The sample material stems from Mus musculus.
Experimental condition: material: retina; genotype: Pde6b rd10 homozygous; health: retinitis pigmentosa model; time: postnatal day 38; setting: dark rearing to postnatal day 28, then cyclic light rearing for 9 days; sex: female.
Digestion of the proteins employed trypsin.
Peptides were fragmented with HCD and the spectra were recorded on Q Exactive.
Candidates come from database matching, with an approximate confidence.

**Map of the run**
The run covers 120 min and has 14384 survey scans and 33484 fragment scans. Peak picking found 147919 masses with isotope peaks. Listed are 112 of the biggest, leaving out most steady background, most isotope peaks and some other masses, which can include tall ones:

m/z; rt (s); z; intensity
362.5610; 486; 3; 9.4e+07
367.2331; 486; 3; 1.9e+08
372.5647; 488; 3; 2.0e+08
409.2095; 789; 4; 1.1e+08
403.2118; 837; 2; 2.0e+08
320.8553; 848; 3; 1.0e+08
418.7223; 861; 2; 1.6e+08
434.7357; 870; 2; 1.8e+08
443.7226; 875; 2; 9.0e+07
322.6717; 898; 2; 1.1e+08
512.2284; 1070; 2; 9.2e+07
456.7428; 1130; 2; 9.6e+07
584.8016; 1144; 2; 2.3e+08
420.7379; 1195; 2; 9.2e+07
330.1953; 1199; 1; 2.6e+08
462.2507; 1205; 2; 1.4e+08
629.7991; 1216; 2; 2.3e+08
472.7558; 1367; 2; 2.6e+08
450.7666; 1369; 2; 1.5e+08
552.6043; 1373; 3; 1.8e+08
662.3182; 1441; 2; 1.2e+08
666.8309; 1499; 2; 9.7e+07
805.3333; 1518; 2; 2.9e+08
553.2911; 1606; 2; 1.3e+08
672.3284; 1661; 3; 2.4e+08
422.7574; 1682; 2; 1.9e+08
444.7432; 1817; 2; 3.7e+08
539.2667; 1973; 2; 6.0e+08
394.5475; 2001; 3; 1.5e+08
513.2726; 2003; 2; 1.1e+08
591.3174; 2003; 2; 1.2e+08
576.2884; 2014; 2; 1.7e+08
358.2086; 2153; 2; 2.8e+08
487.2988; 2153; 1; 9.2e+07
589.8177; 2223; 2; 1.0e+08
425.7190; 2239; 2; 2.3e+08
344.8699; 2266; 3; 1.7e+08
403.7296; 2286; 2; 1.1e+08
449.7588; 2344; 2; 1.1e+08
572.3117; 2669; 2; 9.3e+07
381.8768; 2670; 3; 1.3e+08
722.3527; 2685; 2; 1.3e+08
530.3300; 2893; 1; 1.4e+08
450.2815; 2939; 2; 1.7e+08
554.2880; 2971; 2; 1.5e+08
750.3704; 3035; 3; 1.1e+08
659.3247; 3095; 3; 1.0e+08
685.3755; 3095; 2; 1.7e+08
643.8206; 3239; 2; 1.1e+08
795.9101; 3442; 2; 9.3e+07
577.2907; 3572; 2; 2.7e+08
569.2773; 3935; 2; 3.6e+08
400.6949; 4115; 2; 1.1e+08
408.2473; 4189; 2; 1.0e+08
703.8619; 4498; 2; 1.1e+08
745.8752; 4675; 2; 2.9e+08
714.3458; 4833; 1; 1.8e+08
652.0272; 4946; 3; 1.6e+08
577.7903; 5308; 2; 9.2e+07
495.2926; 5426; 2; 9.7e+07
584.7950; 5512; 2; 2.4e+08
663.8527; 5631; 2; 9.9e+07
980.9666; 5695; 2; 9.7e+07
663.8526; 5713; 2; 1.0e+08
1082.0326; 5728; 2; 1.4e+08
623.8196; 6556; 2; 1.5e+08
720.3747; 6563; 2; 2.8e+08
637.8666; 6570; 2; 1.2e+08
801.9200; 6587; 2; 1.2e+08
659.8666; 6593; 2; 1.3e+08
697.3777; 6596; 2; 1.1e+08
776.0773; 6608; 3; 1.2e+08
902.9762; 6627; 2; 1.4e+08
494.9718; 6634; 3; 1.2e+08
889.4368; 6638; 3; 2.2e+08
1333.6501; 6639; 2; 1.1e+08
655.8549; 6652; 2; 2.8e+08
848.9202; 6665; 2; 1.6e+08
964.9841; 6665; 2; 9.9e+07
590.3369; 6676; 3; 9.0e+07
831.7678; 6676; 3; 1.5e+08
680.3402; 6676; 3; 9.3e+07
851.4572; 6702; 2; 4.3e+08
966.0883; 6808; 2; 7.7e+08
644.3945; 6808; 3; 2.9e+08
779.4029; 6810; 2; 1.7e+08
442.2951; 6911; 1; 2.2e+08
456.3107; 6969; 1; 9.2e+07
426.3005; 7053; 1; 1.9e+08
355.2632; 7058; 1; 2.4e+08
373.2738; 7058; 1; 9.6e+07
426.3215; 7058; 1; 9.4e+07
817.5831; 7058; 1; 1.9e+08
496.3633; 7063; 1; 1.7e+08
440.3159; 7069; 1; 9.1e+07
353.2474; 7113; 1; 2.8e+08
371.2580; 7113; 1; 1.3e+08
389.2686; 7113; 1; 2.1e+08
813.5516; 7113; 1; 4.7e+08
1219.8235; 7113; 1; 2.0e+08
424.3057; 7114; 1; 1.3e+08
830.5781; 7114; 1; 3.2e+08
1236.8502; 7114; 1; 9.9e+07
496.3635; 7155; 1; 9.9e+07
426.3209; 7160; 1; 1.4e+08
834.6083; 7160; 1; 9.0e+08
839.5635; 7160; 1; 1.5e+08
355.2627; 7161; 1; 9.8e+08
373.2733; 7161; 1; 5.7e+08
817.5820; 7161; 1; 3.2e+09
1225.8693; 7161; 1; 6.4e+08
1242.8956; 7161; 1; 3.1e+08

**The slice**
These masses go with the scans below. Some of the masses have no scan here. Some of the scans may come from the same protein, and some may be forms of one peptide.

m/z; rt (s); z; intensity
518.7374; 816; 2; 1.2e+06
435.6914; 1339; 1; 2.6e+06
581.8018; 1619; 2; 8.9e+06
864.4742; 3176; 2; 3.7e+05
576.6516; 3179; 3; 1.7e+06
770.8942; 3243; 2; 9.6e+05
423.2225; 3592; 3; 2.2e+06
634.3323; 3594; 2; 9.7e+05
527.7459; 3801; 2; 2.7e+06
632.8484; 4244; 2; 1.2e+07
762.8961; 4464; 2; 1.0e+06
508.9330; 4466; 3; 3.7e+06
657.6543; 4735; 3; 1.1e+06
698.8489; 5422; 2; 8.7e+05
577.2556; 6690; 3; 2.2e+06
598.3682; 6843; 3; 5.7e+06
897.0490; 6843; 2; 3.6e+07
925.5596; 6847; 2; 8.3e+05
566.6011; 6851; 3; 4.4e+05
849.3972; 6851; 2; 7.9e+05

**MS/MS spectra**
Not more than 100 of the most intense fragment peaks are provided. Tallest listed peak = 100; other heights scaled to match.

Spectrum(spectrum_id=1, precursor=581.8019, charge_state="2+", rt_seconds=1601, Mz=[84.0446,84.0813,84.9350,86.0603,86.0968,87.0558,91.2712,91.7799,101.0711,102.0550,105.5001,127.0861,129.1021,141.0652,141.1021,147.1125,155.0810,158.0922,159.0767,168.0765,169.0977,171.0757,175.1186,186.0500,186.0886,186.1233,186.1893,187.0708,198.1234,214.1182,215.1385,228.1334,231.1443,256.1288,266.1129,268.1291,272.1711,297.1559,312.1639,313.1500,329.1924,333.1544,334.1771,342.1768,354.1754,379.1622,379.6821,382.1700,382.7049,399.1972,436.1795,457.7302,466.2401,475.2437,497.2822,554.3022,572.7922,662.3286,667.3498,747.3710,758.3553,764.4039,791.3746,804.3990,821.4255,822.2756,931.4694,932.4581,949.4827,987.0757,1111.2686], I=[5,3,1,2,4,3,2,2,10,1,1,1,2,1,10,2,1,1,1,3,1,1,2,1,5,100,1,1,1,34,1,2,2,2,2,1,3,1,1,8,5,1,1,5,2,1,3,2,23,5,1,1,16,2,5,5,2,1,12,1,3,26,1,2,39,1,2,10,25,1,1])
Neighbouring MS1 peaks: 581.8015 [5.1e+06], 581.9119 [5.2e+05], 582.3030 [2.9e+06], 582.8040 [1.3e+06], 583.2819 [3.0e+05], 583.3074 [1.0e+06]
Potential peptides:
  KGSATYRDHK [speculative, 25%]
  other [fair, 75%]
Identified fragments: 84.0813: immonium K-NH3 | 129.1021: y1-H2O | 141.0652: int SA-H2O | 147.1125: y1 | 159.0767: int SA | 169.0977: b2-NH3 | 186.1233: b2 | 214.1182: b5-H2O(2+) | 256.1288: b3-NH3 | 382.1700: y3-NH3 | 382.7049: b7(2+) | 399.1972: y3 | 572.7922: precursor-H2O(2+) | 747.3710: b7-NH3 | 764.4039: b7

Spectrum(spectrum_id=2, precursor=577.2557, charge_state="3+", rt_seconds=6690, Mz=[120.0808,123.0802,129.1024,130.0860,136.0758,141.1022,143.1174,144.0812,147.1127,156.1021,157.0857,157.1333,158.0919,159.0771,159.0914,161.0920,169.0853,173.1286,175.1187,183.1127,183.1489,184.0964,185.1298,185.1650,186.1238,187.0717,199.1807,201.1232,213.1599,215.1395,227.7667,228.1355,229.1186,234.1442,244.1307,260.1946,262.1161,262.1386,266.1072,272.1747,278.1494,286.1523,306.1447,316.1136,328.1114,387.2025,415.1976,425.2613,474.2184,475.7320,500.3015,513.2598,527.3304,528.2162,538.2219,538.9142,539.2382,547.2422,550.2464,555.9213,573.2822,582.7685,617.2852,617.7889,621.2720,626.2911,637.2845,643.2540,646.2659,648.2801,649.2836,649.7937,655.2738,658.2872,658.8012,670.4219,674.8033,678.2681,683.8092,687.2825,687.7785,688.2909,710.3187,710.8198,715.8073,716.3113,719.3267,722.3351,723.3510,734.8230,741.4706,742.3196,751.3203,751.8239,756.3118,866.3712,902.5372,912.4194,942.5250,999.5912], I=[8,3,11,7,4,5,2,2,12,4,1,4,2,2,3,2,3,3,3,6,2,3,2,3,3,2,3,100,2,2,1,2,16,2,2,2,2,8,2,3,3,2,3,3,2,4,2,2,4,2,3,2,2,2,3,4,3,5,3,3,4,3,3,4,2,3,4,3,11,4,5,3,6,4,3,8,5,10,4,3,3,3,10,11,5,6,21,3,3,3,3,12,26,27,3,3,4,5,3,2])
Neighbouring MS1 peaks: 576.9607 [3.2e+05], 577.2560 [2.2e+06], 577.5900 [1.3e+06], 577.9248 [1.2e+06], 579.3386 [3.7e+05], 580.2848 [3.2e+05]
Potential peptides:
  DLADELALVDVM[Oxidation]EDK with a calcium ion in place of two protons (+37.947 Da) (unlocalised) [good, 90%]
Identified fragments: 129.1024: y1-H2O | 130.0860: y1-NH3 | 147.1127: y1 | 201.1232: a2 | 229.1186: b2 | 244.1307: y2-H2O | 262.1386: y2 | 474.2184: y8-NH3(2+) | 538.2219: y4 | 538.9142: y14(3+) | 555.9213: precursor-CH4SO(3+) | 626.2911: y11-CH4SO(2+) | 637.2845: y5 | 649.2836: y11-H2O(2+) | 658.2872: y11(2+) | 683.8092: y12-CH4SO(2+) | 715.8073: y12(2+) | 716.3113: y12(2+) iso1 | 719.3267: y13-CH4SO(2+) | 742.3196: y13-H2O(2+) | 751.3203: y13(2+) | 751.8239: y13(2+) iso1

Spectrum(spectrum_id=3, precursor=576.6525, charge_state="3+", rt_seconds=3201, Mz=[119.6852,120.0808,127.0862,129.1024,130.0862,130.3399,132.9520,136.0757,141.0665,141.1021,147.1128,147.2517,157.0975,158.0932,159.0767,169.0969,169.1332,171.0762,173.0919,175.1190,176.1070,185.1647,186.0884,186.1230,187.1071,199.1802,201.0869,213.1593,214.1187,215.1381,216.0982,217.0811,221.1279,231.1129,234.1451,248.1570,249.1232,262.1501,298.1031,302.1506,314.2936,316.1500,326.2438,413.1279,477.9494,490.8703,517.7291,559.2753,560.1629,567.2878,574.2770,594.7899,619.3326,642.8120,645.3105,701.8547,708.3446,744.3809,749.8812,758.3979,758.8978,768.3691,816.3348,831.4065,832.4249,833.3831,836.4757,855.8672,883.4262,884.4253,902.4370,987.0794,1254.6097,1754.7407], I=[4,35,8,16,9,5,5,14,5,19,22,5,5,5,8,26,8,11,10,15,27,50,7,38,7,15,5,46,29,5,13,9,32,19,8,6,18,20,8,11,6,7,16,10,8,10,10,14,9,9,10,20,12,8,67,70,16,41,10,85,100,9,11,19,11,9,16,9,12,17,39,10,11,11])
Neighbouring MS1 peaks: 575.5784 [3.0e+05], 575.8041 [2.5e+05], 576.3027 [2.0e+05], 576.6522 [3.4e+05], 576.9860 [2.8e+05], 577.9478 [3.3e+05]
Potential peptides:
  LVIITAGARQQEGESR [firm, 99%]
Identified fragments: 158.0932: y1-NH3 | 175.1190: y1 | 185.1647: a2 | 213.1593: b2 | 216.0982: y4-NH3(2+) | 262.1501: y2 | 326.2438: b3 | 559.2753: y10(2+) | 594.7899: y11(2+) | 645.3105: y12(2+) | 701.8547: y13(2+) | 749.8812: y14-NH3(2+) | 758.3979: y14(2+) | 758.8978: y14(2+) iso1 | 833.3831: y7

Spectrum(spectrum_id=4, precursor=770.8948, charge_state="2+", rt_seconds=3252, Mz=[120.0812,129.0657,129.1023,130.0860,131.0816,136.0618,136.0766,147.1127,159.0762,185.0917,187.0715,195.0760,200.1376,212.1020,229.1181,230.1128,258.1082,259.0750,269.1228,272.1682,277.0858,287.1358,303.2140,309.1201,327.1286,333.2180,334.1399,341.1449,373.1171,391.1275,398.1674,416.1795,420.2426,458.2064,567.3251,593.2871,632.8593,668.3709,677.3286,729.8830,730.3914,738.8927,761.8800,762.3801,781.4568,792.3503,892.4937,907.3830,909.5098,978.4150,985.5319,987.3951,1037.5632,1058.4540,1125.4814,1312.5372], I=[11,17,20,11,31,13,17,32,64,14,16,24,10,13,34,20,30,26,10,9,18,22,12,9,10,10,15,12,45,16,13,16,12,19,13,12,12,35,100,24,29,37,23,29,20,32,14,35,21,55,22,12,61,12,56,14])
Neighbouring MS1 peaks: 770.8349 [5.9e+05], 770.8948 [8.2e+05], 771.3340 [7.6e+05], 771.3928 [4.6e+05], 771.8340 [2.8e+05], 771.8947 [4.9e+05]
Potential peptides:
  EM[Oxidation]NIQQLTTYRK [firm, 99%]
Identified fragments: 129.1023: y1-H2O | 130.0860: y1-NH3 | 136.0766: immonium Y | 147.1127: y1 | 259.0750: b2-H2O | 277.0858: b2 | 303.2140: y2 | 327.1286: b3-CH4SO | 373.1171: b3-H2O | 391.1275: b3 | 567.3251: y4 | 632.8593: y10(2+) | 668.3709: y5 | 738.8927: precursor-CH4SO(2+) | 761.8800: precursor-H2O(2+) | 762.3801: precursor-NH3(2+) | 781.4568: y6 | 892.4937: y7-NH3 | 909.5098: y7 | 1037.5632: y8
Likely co-fragmented peptide: SAAGEFADDPC[Carbamidomethyl]SSVK [z=2] - 159.0762: b2 | 230.1128: b3 | 287.1358: b4 | 416.1795: b5 | 420.2426: y4 | 677.3286: y6 | 792.3503: y7 | 907.3830: y8 | 978.4150: y9 | 1125.4814: y10

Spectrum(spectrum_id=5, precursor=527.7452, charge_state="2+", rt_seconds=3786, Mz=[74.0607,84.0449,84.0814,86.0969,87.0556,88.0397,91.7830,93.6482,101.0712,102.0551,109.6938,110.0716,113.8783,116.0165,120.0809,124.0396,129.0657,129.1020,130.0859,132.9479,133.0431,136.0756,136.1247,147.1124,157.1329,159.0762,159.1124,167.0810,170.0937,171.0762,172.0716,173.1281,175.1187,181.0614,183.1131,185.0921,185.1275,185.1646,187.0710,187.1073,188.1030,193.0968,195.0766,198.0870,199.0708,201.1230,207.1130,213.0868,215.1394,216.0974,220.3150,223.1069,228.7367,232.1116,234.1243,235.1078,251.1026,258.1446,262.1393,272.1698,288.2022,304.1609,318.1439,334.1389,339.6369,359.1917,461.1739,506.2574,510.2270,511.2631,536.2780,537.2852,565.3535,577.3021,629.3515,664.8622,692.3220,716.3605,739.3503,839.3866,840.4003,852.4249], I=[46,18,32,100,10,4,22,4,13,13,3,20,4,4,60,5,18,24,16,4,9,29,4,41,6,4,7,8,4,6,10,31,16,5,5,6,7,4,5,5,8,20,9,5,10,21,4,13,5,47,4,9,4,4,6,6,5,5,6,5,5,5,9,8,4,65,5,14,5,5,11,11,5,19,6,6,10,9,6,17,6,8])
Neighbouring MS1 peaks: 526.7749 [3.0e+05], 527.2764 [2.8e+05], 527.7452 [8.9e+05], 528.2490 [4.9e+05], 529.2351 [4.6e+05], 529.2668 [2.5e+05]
Potential peptides:
  TNFDAFPDK [firm, 99%]
Identified fragments: 74.0607: a1 | 84.0814: immonium K-NH3 | 87.0556: immonium N | 88.0397: immonium D | 120.0809: immonium F | 129.1020: y1-H2O | 130.0859: y1-NH3 | 147.1124: y1 | 188.1030: a2 | 198.0870: b2-H2O | 199.0708: b2-NH3 | 216.0974: b2 | 262.1393: y2 | 334.1389: int FDA | 359.1917: y3 | 506.2574: y4 | 577.3021: y5 | 692.3220: y6 | 839.3866: y7

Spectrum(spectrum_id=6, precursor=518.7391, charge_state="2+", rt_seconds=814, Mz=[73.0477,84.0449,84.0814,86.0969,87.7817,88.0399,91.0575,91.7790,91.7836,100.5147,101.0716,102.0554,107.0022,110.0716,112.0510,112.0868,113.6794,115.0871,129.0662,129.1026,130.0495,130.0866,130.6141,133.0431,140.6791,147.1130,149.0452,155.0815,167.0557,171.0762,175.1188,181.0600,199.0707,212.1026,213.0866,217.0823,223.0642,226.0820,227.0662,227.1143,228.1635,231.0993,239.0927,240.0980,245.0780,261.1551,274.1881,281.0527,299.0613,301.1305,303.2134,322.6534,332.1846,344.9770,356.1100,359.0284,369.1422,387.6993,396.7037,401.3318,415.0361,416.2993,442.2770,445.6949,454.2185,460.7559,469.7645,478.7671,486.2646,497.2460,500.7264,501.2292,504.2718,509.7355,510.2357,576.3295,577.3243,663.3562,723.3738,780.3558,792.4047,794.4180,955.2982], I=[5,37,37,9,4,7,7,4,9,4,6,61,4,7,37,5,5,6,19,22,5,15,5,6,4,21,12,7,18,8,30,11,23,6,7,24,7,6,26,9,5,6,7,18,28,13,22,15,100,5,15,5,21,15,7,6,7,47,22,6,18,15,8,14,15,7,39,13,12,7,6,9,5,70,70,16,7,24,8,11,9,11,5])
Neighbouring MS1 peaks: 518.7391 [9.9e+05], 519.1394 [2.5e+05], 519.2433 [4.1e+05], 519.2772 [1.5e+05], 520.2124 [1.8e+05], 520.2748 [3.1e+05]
Potential peptides:
  EDESC[Carbamidomethyl]LRK [firm, 99%]
Identified fragments: 84.0449: immonium E-H2O | 84.0814: immonium K-NH3 | 86.0969: immonium L/I | 88.0399: immonium D | 102.0554: a1 | 112.0868: immonium R-NH3 | 129.1026: y1-H2O | 130.0866: y1-NH3 | 133.0431: immonium C(cam) | 147.1130: y1 | 217.0823: a2 | 227.0662: b2-H2O | 245.0780: b2 | 303.2134: y2 | 332.1846: y5(2+) | 356.1100: b3-H2O | 387.6993: y6-H2O(2+) | 396.7037: y6(2+) | 416.2993: y3 | 445.6949: b7(2+) | 454.2185: y7(2+) | 509.7355: precursor-H2O(2+) | 510.2357: precursor-H2O(2+) iso1 | 576.3295: y4 | 663.3562: y5 | 792.4047: y6

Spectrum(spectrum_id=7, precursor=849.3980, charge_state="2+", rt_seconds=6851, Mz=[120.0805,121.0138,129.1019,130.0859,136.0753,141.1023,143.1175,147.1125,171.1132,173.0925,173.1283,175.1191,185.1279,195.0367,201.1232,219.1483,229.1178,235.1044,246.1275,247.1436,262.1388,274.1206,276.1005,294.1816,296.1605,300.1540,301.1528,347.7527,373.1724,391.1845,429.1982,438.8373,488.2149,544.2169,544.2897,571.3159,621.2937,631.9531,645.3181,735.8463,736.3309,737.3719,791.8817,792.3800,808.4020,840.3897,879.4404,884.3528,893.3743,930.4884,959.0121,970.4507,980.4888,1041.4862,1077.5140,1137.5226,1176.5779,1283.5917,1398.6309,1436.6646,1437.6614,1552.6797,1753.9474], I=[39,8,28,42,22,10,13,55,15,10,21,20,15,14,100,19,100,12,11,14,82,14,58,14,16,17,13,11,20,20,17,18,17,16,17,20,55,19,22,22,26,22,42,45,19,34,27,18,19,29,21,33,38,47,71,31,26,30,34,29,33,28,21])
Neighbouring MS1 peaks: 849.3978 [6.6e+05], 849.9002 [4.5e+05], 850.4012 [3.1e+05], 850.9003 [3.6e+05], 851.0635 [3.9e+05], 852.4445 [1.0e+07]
Compared with scan 2, the neutral mass is about 31.96 Da lighter. The peaks in common include that scan's b2, y1 and y2.
Potential peptides:
  DLADELALVDVMEDK + a sodium ion in place of a proton (+21.982 Da) (site open) [good, 90%]
Identified fragments: 129.1019: y1-H2O | 130.0859: y1-NH3 | 147.1125: y1 | 185.1279: int LA | 201.1232: a2 | 229.1178: b2 | 262.1388: y2 | 300.1540: b3 | 373.1724: y3-H2O | 391.1845: y3 | 429.1982: int LADE | 544.2169: b5 | 621.2937: y5 | 791.8817: y14(2+) | 792.3800: y14(2+) iso1 | 840.3897: precursor-H2O(2+) | 970.4507: y8 | 1041.4862: y9 | 1077.5140: b10 | 1176.5779: b11 | 1283.5917: y11 | 1398.6309: y12 | 1436.6646: b13 | 1437.6614: b13 iso1

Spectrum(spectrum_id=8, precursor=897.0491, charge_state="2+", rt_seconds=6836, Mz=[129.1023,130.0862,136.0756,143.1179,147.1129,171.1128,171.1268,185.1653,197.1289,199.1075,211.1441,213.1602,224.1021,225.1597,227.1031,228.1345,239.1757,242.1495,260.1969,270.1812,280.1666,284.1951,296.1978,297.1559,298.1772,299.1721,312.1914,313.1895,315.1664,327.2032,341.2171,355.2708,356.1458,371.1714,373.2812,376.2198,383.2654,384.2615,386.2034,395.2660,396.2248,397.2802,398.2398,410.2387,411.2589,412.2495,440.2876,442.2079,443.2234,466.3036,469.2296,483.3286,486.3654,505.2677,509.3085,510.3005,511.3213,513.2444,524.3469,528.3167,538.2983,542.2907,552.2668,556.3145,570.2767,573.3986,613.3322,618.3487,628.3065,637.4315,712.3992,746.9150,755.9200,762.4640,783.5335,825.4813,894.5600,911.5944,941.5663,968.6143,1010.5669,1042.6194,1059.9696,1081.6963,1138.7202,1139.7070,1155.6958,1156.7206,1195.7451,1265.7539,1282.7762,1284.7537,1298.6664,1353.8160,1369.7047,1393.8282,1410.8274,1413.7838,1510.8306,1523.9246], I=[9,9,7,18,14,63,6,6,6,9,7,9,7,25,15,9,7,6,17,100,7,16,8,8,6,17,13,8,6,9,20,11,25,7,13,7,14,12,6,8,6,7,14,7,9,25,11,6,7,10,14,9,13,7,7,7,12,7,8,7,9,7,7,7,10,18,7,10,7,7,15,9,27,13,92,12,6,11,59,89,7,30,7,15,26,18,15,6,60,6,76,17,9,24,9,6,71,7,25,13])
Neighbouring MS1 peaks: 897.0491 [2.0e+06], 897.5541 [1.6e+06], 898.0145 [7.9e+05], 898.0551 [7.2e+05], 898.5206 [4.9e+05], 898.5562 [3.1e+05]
Potential peptides:
  VAVLGASGGIGQPLSLLLK [firm, 99%]
Identified fragments: 129.1023: y1-H2O | 130.0862: y1-NH3 | 143.1179: a2 | 147.1129: y1 | 171.1128: b2 | 185.1653: int VL-CO | 211.1441: int PL | 213.1602: int VL | 228.1345: int GGI | 242.1495: int LGA | 260.1969: y2 | 270.1812: b3 | 280.1666: int PLS-H2O | 298.1772: int PLS | 299.1721: int IGQ | 315.1664: int SGGI | 341.2171: int AVLG | 355.2708: y3-H2O | 373.2812: y3 | 383.2654: b4 | 396.2248: int IGQP | 411.2589: int PLSL | 440.2876: b5 | 483.3286: a6 | 486.3654: y4 | 511.3213: b6 | 524.3469: int PLSLL | 573.3986: y5 | 637.4315: int PLSLLL | 712.3992: b9 | 762.4640: y16(2+) | 783.5335: y7 | 825.4813: b10 | 894.5600: y8-NH3 | 911.5944: y8 | 968.6143: y9 | 1010.5669: b12 | 1081.6963: y10 | 1138.7202: y11 | 1195.7451: y12 | 1265.7539: y13-NH3 | 1282.7762: y13 | 1353.8160: y14 | 1410.8274: y15 | 1523.9246: y16
Likely co-fragmented peptide: GLLPEELTPLILETQK [z=2] - 284.1951: b3 | 376.2198: y3 | 618.3487: y5 | 941.5663: y8 | 1042.6194: y9 | 1155.6958: y10 | 1413.7838: y12 | 1510.8306: y13

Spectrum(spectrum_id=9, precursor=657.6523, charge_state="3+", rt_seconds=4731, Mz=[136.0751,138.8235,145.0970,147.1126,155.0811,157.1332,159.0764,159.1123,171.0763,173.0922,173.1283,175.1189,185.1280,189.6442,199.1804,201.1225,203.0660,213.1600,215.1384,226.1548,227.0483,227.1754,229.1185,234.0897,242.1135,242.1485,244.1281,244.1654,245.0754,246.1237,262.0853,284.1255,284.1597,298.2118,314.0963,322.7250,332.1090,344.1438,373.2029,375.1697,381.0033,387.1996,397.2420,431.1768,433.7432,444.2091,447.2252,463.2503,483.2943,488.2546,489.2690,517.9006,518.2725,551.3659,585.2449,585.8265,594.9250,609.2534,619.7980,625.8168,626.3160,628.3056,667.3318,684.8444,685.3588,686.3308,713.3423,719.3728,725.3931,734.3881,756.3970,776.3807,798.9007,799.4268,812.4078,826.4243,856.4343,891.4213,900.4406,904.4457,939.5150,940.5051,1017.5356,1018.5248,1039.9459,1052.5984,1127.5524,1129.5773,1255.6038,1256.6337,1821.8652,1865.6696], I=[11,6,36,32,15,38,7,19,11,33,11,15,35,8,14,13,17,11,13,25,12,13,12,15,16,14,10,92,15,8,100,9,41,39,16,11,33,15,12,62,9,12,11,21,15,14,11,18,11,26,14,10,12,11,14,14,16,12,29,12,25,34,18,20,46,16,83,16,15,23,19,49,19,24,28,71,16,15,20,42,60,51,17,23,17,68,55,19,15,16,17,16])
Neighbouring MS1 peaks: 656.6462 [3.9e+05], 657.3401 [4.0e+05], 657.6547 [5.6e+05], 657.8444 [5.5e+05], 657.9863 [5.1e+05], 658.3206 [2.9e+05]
Potential peptides:
  ATSDEVLQSDLSAHC[Carbamidomethyl]IPK [firm, 99%]
Identified fragments: 145.0970: a2 | 147.1126: y1 | 155.0811: b2-H2O | 173.0922: b2 | 226.1548: y2-H2O | 242.1135: b3-H2O | 244.1654: y2 | 314.0963: int SDE-H2O | 332.1090: int SDE | 344.1438: int DEV | 431.1768: int SDEV | 444.2091: int LQSD | 463.2503: y8(2+) | 585.2449: b6-H2O | 619.7980: y11-NH3(2+) | 628.3056: y11(2+) | 684.8444: y12(2+) | 725.3931: y13-H2O(2+) | 734.3881: y13(2+) | 798.9007: y14(2+) | 812.4078: y7 | 856.4343: y15(2+) | 891.4213: y16-NH3(2+) | 1127.5524: y10 | 1255.6038: y11

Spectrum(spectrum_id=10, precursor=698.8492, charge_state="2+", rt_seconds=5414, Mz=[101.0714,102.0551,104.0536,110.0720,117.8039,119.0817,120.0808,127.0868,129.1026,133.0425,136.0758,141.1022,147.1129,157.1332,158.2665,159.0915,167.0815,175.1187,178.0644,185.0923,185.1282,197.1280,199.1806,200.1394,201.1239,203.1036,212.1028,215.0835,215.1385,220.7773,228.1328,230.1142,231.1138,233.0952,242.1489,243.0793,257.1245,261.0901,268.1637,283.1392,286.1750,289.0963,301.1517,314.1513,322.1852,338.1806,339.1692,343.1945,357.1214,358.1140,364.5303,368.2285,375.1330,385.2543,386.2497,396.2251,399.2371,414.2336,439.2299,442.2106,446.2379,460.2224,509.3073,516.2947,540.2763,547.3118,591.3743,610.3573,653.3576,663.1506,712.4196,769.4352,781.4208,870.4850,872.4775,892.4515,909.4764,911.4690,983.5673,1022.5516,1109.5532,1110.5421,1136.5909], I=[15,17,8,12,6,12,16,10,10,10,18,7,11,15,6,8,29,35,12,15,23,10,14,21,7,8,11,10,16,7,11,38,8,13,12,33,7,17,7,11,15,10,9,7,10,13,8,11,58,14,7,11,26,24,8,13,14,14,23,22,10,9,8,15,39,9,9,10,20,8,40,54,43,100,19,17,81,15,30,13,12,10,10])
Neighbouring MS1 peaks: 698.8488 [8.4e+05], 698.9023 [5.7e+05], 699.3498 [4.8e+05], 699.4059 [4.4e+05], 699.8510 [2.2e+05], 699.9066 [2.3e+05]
Potential peptides:
  EMNIQQLTTYR [firm, 99%]
Identified fragments: 101.0714: immonium Q | 102.0551: a1 | 104.0536: immonium M | 136.0758: immonium Y | 175.1187: y1 | 233.0952: a2 | 243.0793: b2-H2O | 261.0901: b2 | 338.1806: y2 | 343.1945: int QLT | 357.1214: b3-H2O | 375.1330: b3 | 439.2299: y3 | 446.2379: y7-H2O(2+) | 540.2763: y4 | 653.3576: y5 | 781.4208: y6 | 892.4515: y7-NH3 | 909.4764: y7 | 1022.5516: y8 | 1136.5909: y9
Likely co-fragmented peptide: LATQLTGPVMPIR [z=2] - 185.1282: b2 | 286.1750: b3 | 385.2543: y3 | 414.2336: b4 | 516.2947: y4 | 712.4196: y6 | 769.4352: y7 | 870.4850: y8 | 983.5673: y9

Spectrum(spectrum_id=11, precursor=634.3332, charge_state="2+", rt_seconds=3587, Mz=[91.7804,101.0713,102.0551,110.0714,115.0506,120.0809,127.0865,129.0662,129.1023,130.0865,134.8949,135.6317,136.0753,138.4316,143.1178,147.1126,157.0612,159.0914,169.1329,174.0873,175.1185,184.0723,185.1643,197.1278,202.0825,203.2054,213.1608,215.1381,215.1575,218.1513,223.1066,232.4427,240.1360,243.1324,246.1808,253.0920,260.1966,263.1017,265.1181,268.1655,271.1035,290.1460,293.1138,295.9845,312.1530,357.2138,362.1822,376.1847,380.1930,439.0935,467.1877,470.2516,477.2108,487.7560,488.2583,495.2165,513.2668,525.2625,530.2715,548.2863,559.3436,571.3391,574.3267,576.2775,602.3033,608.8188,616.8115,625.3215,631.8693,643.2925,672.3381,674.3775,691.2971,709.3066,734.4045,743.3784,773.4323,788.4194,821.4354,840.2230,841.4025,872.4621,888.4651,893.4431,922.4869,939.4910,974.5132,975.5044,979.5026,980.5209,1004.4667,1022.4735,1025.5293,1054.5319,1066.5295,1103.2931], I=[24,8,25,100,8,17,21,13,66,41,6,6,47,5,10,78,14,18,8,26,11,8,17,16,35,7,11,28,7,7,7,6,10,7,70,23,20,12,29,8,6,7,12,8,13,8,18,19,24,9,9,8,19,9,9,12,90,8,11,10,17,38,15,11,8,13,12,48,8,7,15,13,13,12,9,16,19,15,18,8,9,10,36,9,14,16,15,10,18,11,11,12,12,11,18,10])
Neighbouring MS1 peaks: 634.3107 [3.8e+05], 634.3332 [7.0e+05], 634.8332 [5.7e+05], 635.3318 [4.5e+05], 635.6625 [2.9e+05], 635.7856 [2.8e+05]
Potential peptides:
  ELHDVDLAEVK [firm, 99%]
Identified fragments: 102.0551: a1 | 110.0714: immonium H | 129.1023: y1-H2O | 130.0865: y1-NH3 | 147.1126: y1 | 215.1381: a2 | 243.1324: b2 | 246.1808: y2 | 253.0920: int HD | 357.2138: y3-H2O | 362.1822: b3-H2O | 380.1930: b3 | 467.1877: int HDVD | 477.2108: b4-H2O | 495.2165: b4 | 513.2668: y9(2+) | 559.3436: y5 | 576.2775: b5-H2O | 625.3215: precursor-H2O(2+) | 674.3775: y6 | 691.2971: b6-H2O | 709.3066: b6 | 773.4323: y7 | 888.4651: y8 | 893.4431: b8 | 1004.4667: b9-H2O | 1022.4735: b9 | 1025.5293: y9

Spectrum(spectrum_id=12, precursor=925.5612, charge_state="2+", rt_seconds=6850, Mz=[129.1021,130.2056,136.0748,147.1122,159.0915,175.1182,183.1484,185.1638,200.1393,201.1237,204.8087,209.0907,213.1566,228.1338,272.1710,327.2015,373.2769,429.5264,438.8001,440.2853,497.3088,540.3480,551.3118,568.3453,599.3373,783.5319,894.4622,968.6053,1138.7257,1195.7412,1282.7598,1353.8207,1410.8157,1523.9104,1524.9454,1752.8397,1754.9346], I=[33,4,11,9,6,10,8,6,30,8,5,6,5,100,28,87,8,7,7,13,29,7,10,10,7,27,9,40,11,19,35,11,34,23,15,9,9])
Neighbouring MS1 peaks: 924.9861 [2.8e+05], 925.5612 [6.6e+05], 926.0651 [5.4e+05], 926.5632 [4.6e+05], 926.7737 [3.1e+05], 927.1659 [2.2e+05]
Against scan 8, the neutral mass is about 57.02 Da heavier. Recurring here: scan 8's y7, y9, y11, y12, y13, y14, y15 and y16. Shifted by that mass: scan 8's b2 to 228.1338, b3 to 327.2015, b4 to 440.2853, b5 to 497.3088, b6 to 568.3453.
Potential peptides:
  [Carbamidomethyl]-VAVLGASGGIGQPLSLLLK [fair, 70%]
  other [speculative, 30%]
Identified fragments: 129.1021: a1 | 147.1122: y1 | 200.1393: a2 | 201.1237: int LS | 228.1338: b2 | 327.2015: b3 | 373.2769: y3 | 440.2853: b4 | 497.3088: b5 | 540.3480: a6 | 568.3453: b6 | 783.5319: y7 | 968.6053: y9 | 1138.7257: y11 | 1195.7412: y12 | 1282.7598: y13 | 1353.8207: y14 | 1410.8157: y15 | 1523.9104: y16

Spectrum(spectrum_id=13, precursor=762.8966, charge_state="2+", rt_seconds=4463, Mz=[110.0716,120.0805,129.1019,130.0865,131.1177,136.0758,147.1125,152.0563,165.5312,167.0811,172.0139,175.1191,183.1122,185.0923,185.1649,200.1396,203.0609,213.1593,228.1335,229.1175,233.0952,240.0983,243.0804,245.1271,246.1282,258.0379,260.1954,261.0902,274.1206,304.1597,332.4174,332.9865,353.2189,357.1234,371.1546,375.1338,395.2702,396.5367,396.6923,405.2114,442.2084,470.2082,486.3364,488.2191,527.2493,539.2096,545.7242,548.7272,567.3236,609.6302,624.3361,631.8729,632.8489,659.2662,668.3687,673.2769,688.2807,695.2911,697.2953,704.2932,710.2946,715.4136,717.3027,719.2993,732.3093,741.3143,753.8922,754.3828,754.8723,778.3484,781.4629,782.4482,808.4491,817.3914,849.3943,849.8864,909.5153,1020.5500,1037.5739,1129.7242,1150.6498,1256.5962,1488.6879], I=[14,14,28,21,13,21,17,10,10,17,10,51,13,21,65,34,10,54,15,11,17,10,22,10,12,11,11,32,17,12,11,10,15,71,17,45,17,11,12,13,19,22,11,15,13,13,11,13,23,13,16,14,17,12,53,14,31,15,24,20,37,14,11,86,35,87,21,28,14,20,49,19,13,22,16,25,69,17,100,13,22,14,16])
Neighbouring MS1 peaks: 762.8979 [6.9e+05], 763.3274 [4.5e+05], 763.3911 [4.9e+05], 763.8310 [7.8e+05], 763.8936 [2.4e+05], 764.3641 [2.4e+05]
Relative to scan 4, the neutral mass is about 16.00 Da lighter. The peaks in common include that scan's y1, y4, y5, y6, y7, y8 and y10(2+). Shifted by that mass: scan 4's b2 to 261.0902, b3 to 375.1338.
Potential peptides:
  EMNIQQLTTYRK [firm, 99%]
Identified fragments: 129.1019: y1-H2O | 130.0865: y1-NH3 | 136.0758: immonium Y | 147.1125: y1 | 233.0952: a2 | 243.0804: b2-H2O | 261.0902: b2 | 357.1234: b3-H2O | 375.1338: b3 | 470.2082: b4-H2O | 488.2191: b4 | 567.3236: y4 | 624.3361: y10-NH3(2+) | 632.8489: y10(2+) | 668.3687: y5 | 753.8922: precursor-H2O(2+) | 754.3828: precursor-NH3(2+) | 781.4629: y6 | 909.5153: y7 | 1020.5500: y8-NH3 | 1037.5739: y8 | 1150.6498: y9

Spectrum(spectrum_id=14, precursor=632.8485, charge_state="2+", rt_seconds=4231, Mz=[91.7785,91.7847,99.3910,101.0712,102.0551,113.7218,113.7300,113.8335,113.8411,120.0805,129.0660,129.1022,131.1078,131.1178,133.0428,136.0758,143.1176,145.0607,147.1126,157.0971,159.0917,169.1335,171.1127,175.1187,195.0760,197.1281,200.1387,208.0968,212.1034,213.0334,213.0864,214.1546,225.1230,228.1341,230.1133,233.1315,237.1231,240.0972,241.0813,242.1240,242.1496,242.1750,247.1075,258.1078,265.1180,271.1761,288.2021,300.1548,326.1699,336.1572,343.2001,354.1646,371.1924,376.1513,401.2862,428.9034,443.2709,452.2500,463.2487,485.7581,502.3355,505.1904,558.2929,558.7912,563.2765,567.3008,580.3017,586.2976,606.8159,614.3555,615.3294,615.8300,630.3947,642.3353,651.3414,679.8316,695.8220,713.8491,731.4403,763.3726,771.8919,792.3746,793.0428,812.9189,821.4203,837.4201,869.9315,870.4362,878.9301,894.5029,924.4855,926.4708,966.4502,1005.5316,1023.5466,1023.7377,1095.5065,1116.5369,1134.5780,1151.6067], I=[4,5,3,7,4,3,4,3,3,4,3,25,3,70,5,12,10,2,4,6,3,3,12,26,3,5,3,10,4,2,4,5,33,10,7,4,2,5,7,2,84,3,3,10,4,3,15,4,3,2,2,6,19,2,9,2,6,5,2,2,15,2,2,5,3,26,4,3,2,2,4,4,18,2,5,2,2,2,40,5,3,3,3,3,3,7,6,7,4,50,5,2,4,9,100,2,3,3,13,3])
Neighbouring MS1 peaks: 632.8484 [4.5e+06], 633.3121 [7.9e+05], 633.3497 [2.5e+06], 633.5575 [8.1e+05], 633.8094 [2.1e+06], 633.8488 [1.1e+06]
Potential peptides:
  LQEYTQTILR [firm, 99%]
Identified fragments: 101.0712: immonium Q | 102.0551: immonium E | 136.0758: immonium Y | 175.1187: y1 | 212.1034: int TQ-H2O | 214.1546: a2 | 225.1230: b2-NH3 | 230.1133: int TQ | 237.1231: int YT-CO | 240.0972: int QE-H2O | 242.1496: b2 | 247.1075: int YT-H2O | 258.1078: int QE | 265.1180: int YT | 271.1761: y2-NH3 | 288.2021: y2 | 343.2001: a3 | 354.1646: b3-NH3 | 371.1924: b3 | 401.2862: y3 | 502.3355: y4 | 567.3008: y9-H2O(2+) | 630.3947: y5 | 731.4403: y6 | 894.5029: y7 | 1005.5316: y8-H2O | 1023.5466: y8 | 1134.5780: y9-NH3 | 1151.6067: y9

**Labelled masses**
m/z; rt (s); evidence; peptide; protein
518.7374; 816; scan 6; EDESC[Carbamidomethyl]LRK; Pdc
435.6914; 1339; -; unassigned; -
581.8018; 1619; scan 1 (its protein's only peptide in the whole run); KGSATYRDHK (only a guess); Atp6v1c2, if the peptide is right (rests on one peptide)
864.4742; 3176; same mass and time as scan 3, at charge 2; LVIITAGARQQEGESR; Ldha
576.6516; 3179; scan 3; LVIITAGARQQEGESR; Ldha
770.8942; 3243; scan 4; EM[Oxidation]NIQQLTTYRK; Calb2
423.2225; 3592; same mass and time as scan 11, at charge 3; ELHDVDLAEVK; Ndrg1
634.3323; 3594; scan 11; ELHDVDLAEVK; Ndrg1
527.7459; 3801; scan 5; TNFDAFPDK; Pygm
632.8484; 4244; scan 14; LQEYTQTILR; Calb2
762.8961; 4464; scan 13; EMNIQQLTTYRK; Calb2
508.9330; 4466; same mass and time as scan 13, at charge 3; EMNIQQLTTYRK; Calb2
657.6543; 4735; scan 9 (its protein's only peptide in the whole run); ATSDEVLQSDLSAHC[Carbamidomethyl]IPK; Ppm1e (rests on one peptide)
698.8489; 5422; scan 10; EMNIQQLTTYR; Calb2
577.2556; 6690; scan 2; DLADELALVDVM[Oxidation]EDK, carrying a calcium ion in place of two protons (+37.947 Da) at an undetermined site; Ldha
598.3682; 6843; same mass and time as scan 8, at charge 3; VAVLGASGGIGQPLSLLLK; Mdh2
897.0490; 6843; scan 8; VAVLGASGGIGQPLSLLLK; Mdh2
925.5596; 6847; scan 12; [Carbamidomethyl]-VAVLGASGGIGQPLSLLLK (uncertain); Mdh2, if the peptide is right
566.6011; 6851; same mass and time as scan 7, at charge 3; DLADELALVDVMEDK, carrying a sodium ion in place of a proton (+21.982 Da) at an undetermined site; Ldha
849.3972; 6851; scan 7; DLADELALVDVMEDK + a sodium ion in place of a proton (+21.982 Da) (site open); Ldha

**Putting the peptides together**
- Scans 2, 3 and 7: 2 peptides of L-lactate dehydrogenase A chain (Ldha, P06151). These scans cover residues 43-57 and 91-106 of its 332 residues.
- Scans 4, 10, 13 and 14: 3 peptides of Calretinin (Calb2, Q08331). These scans cover residues 152-161 and 234-245 of its 271 residues.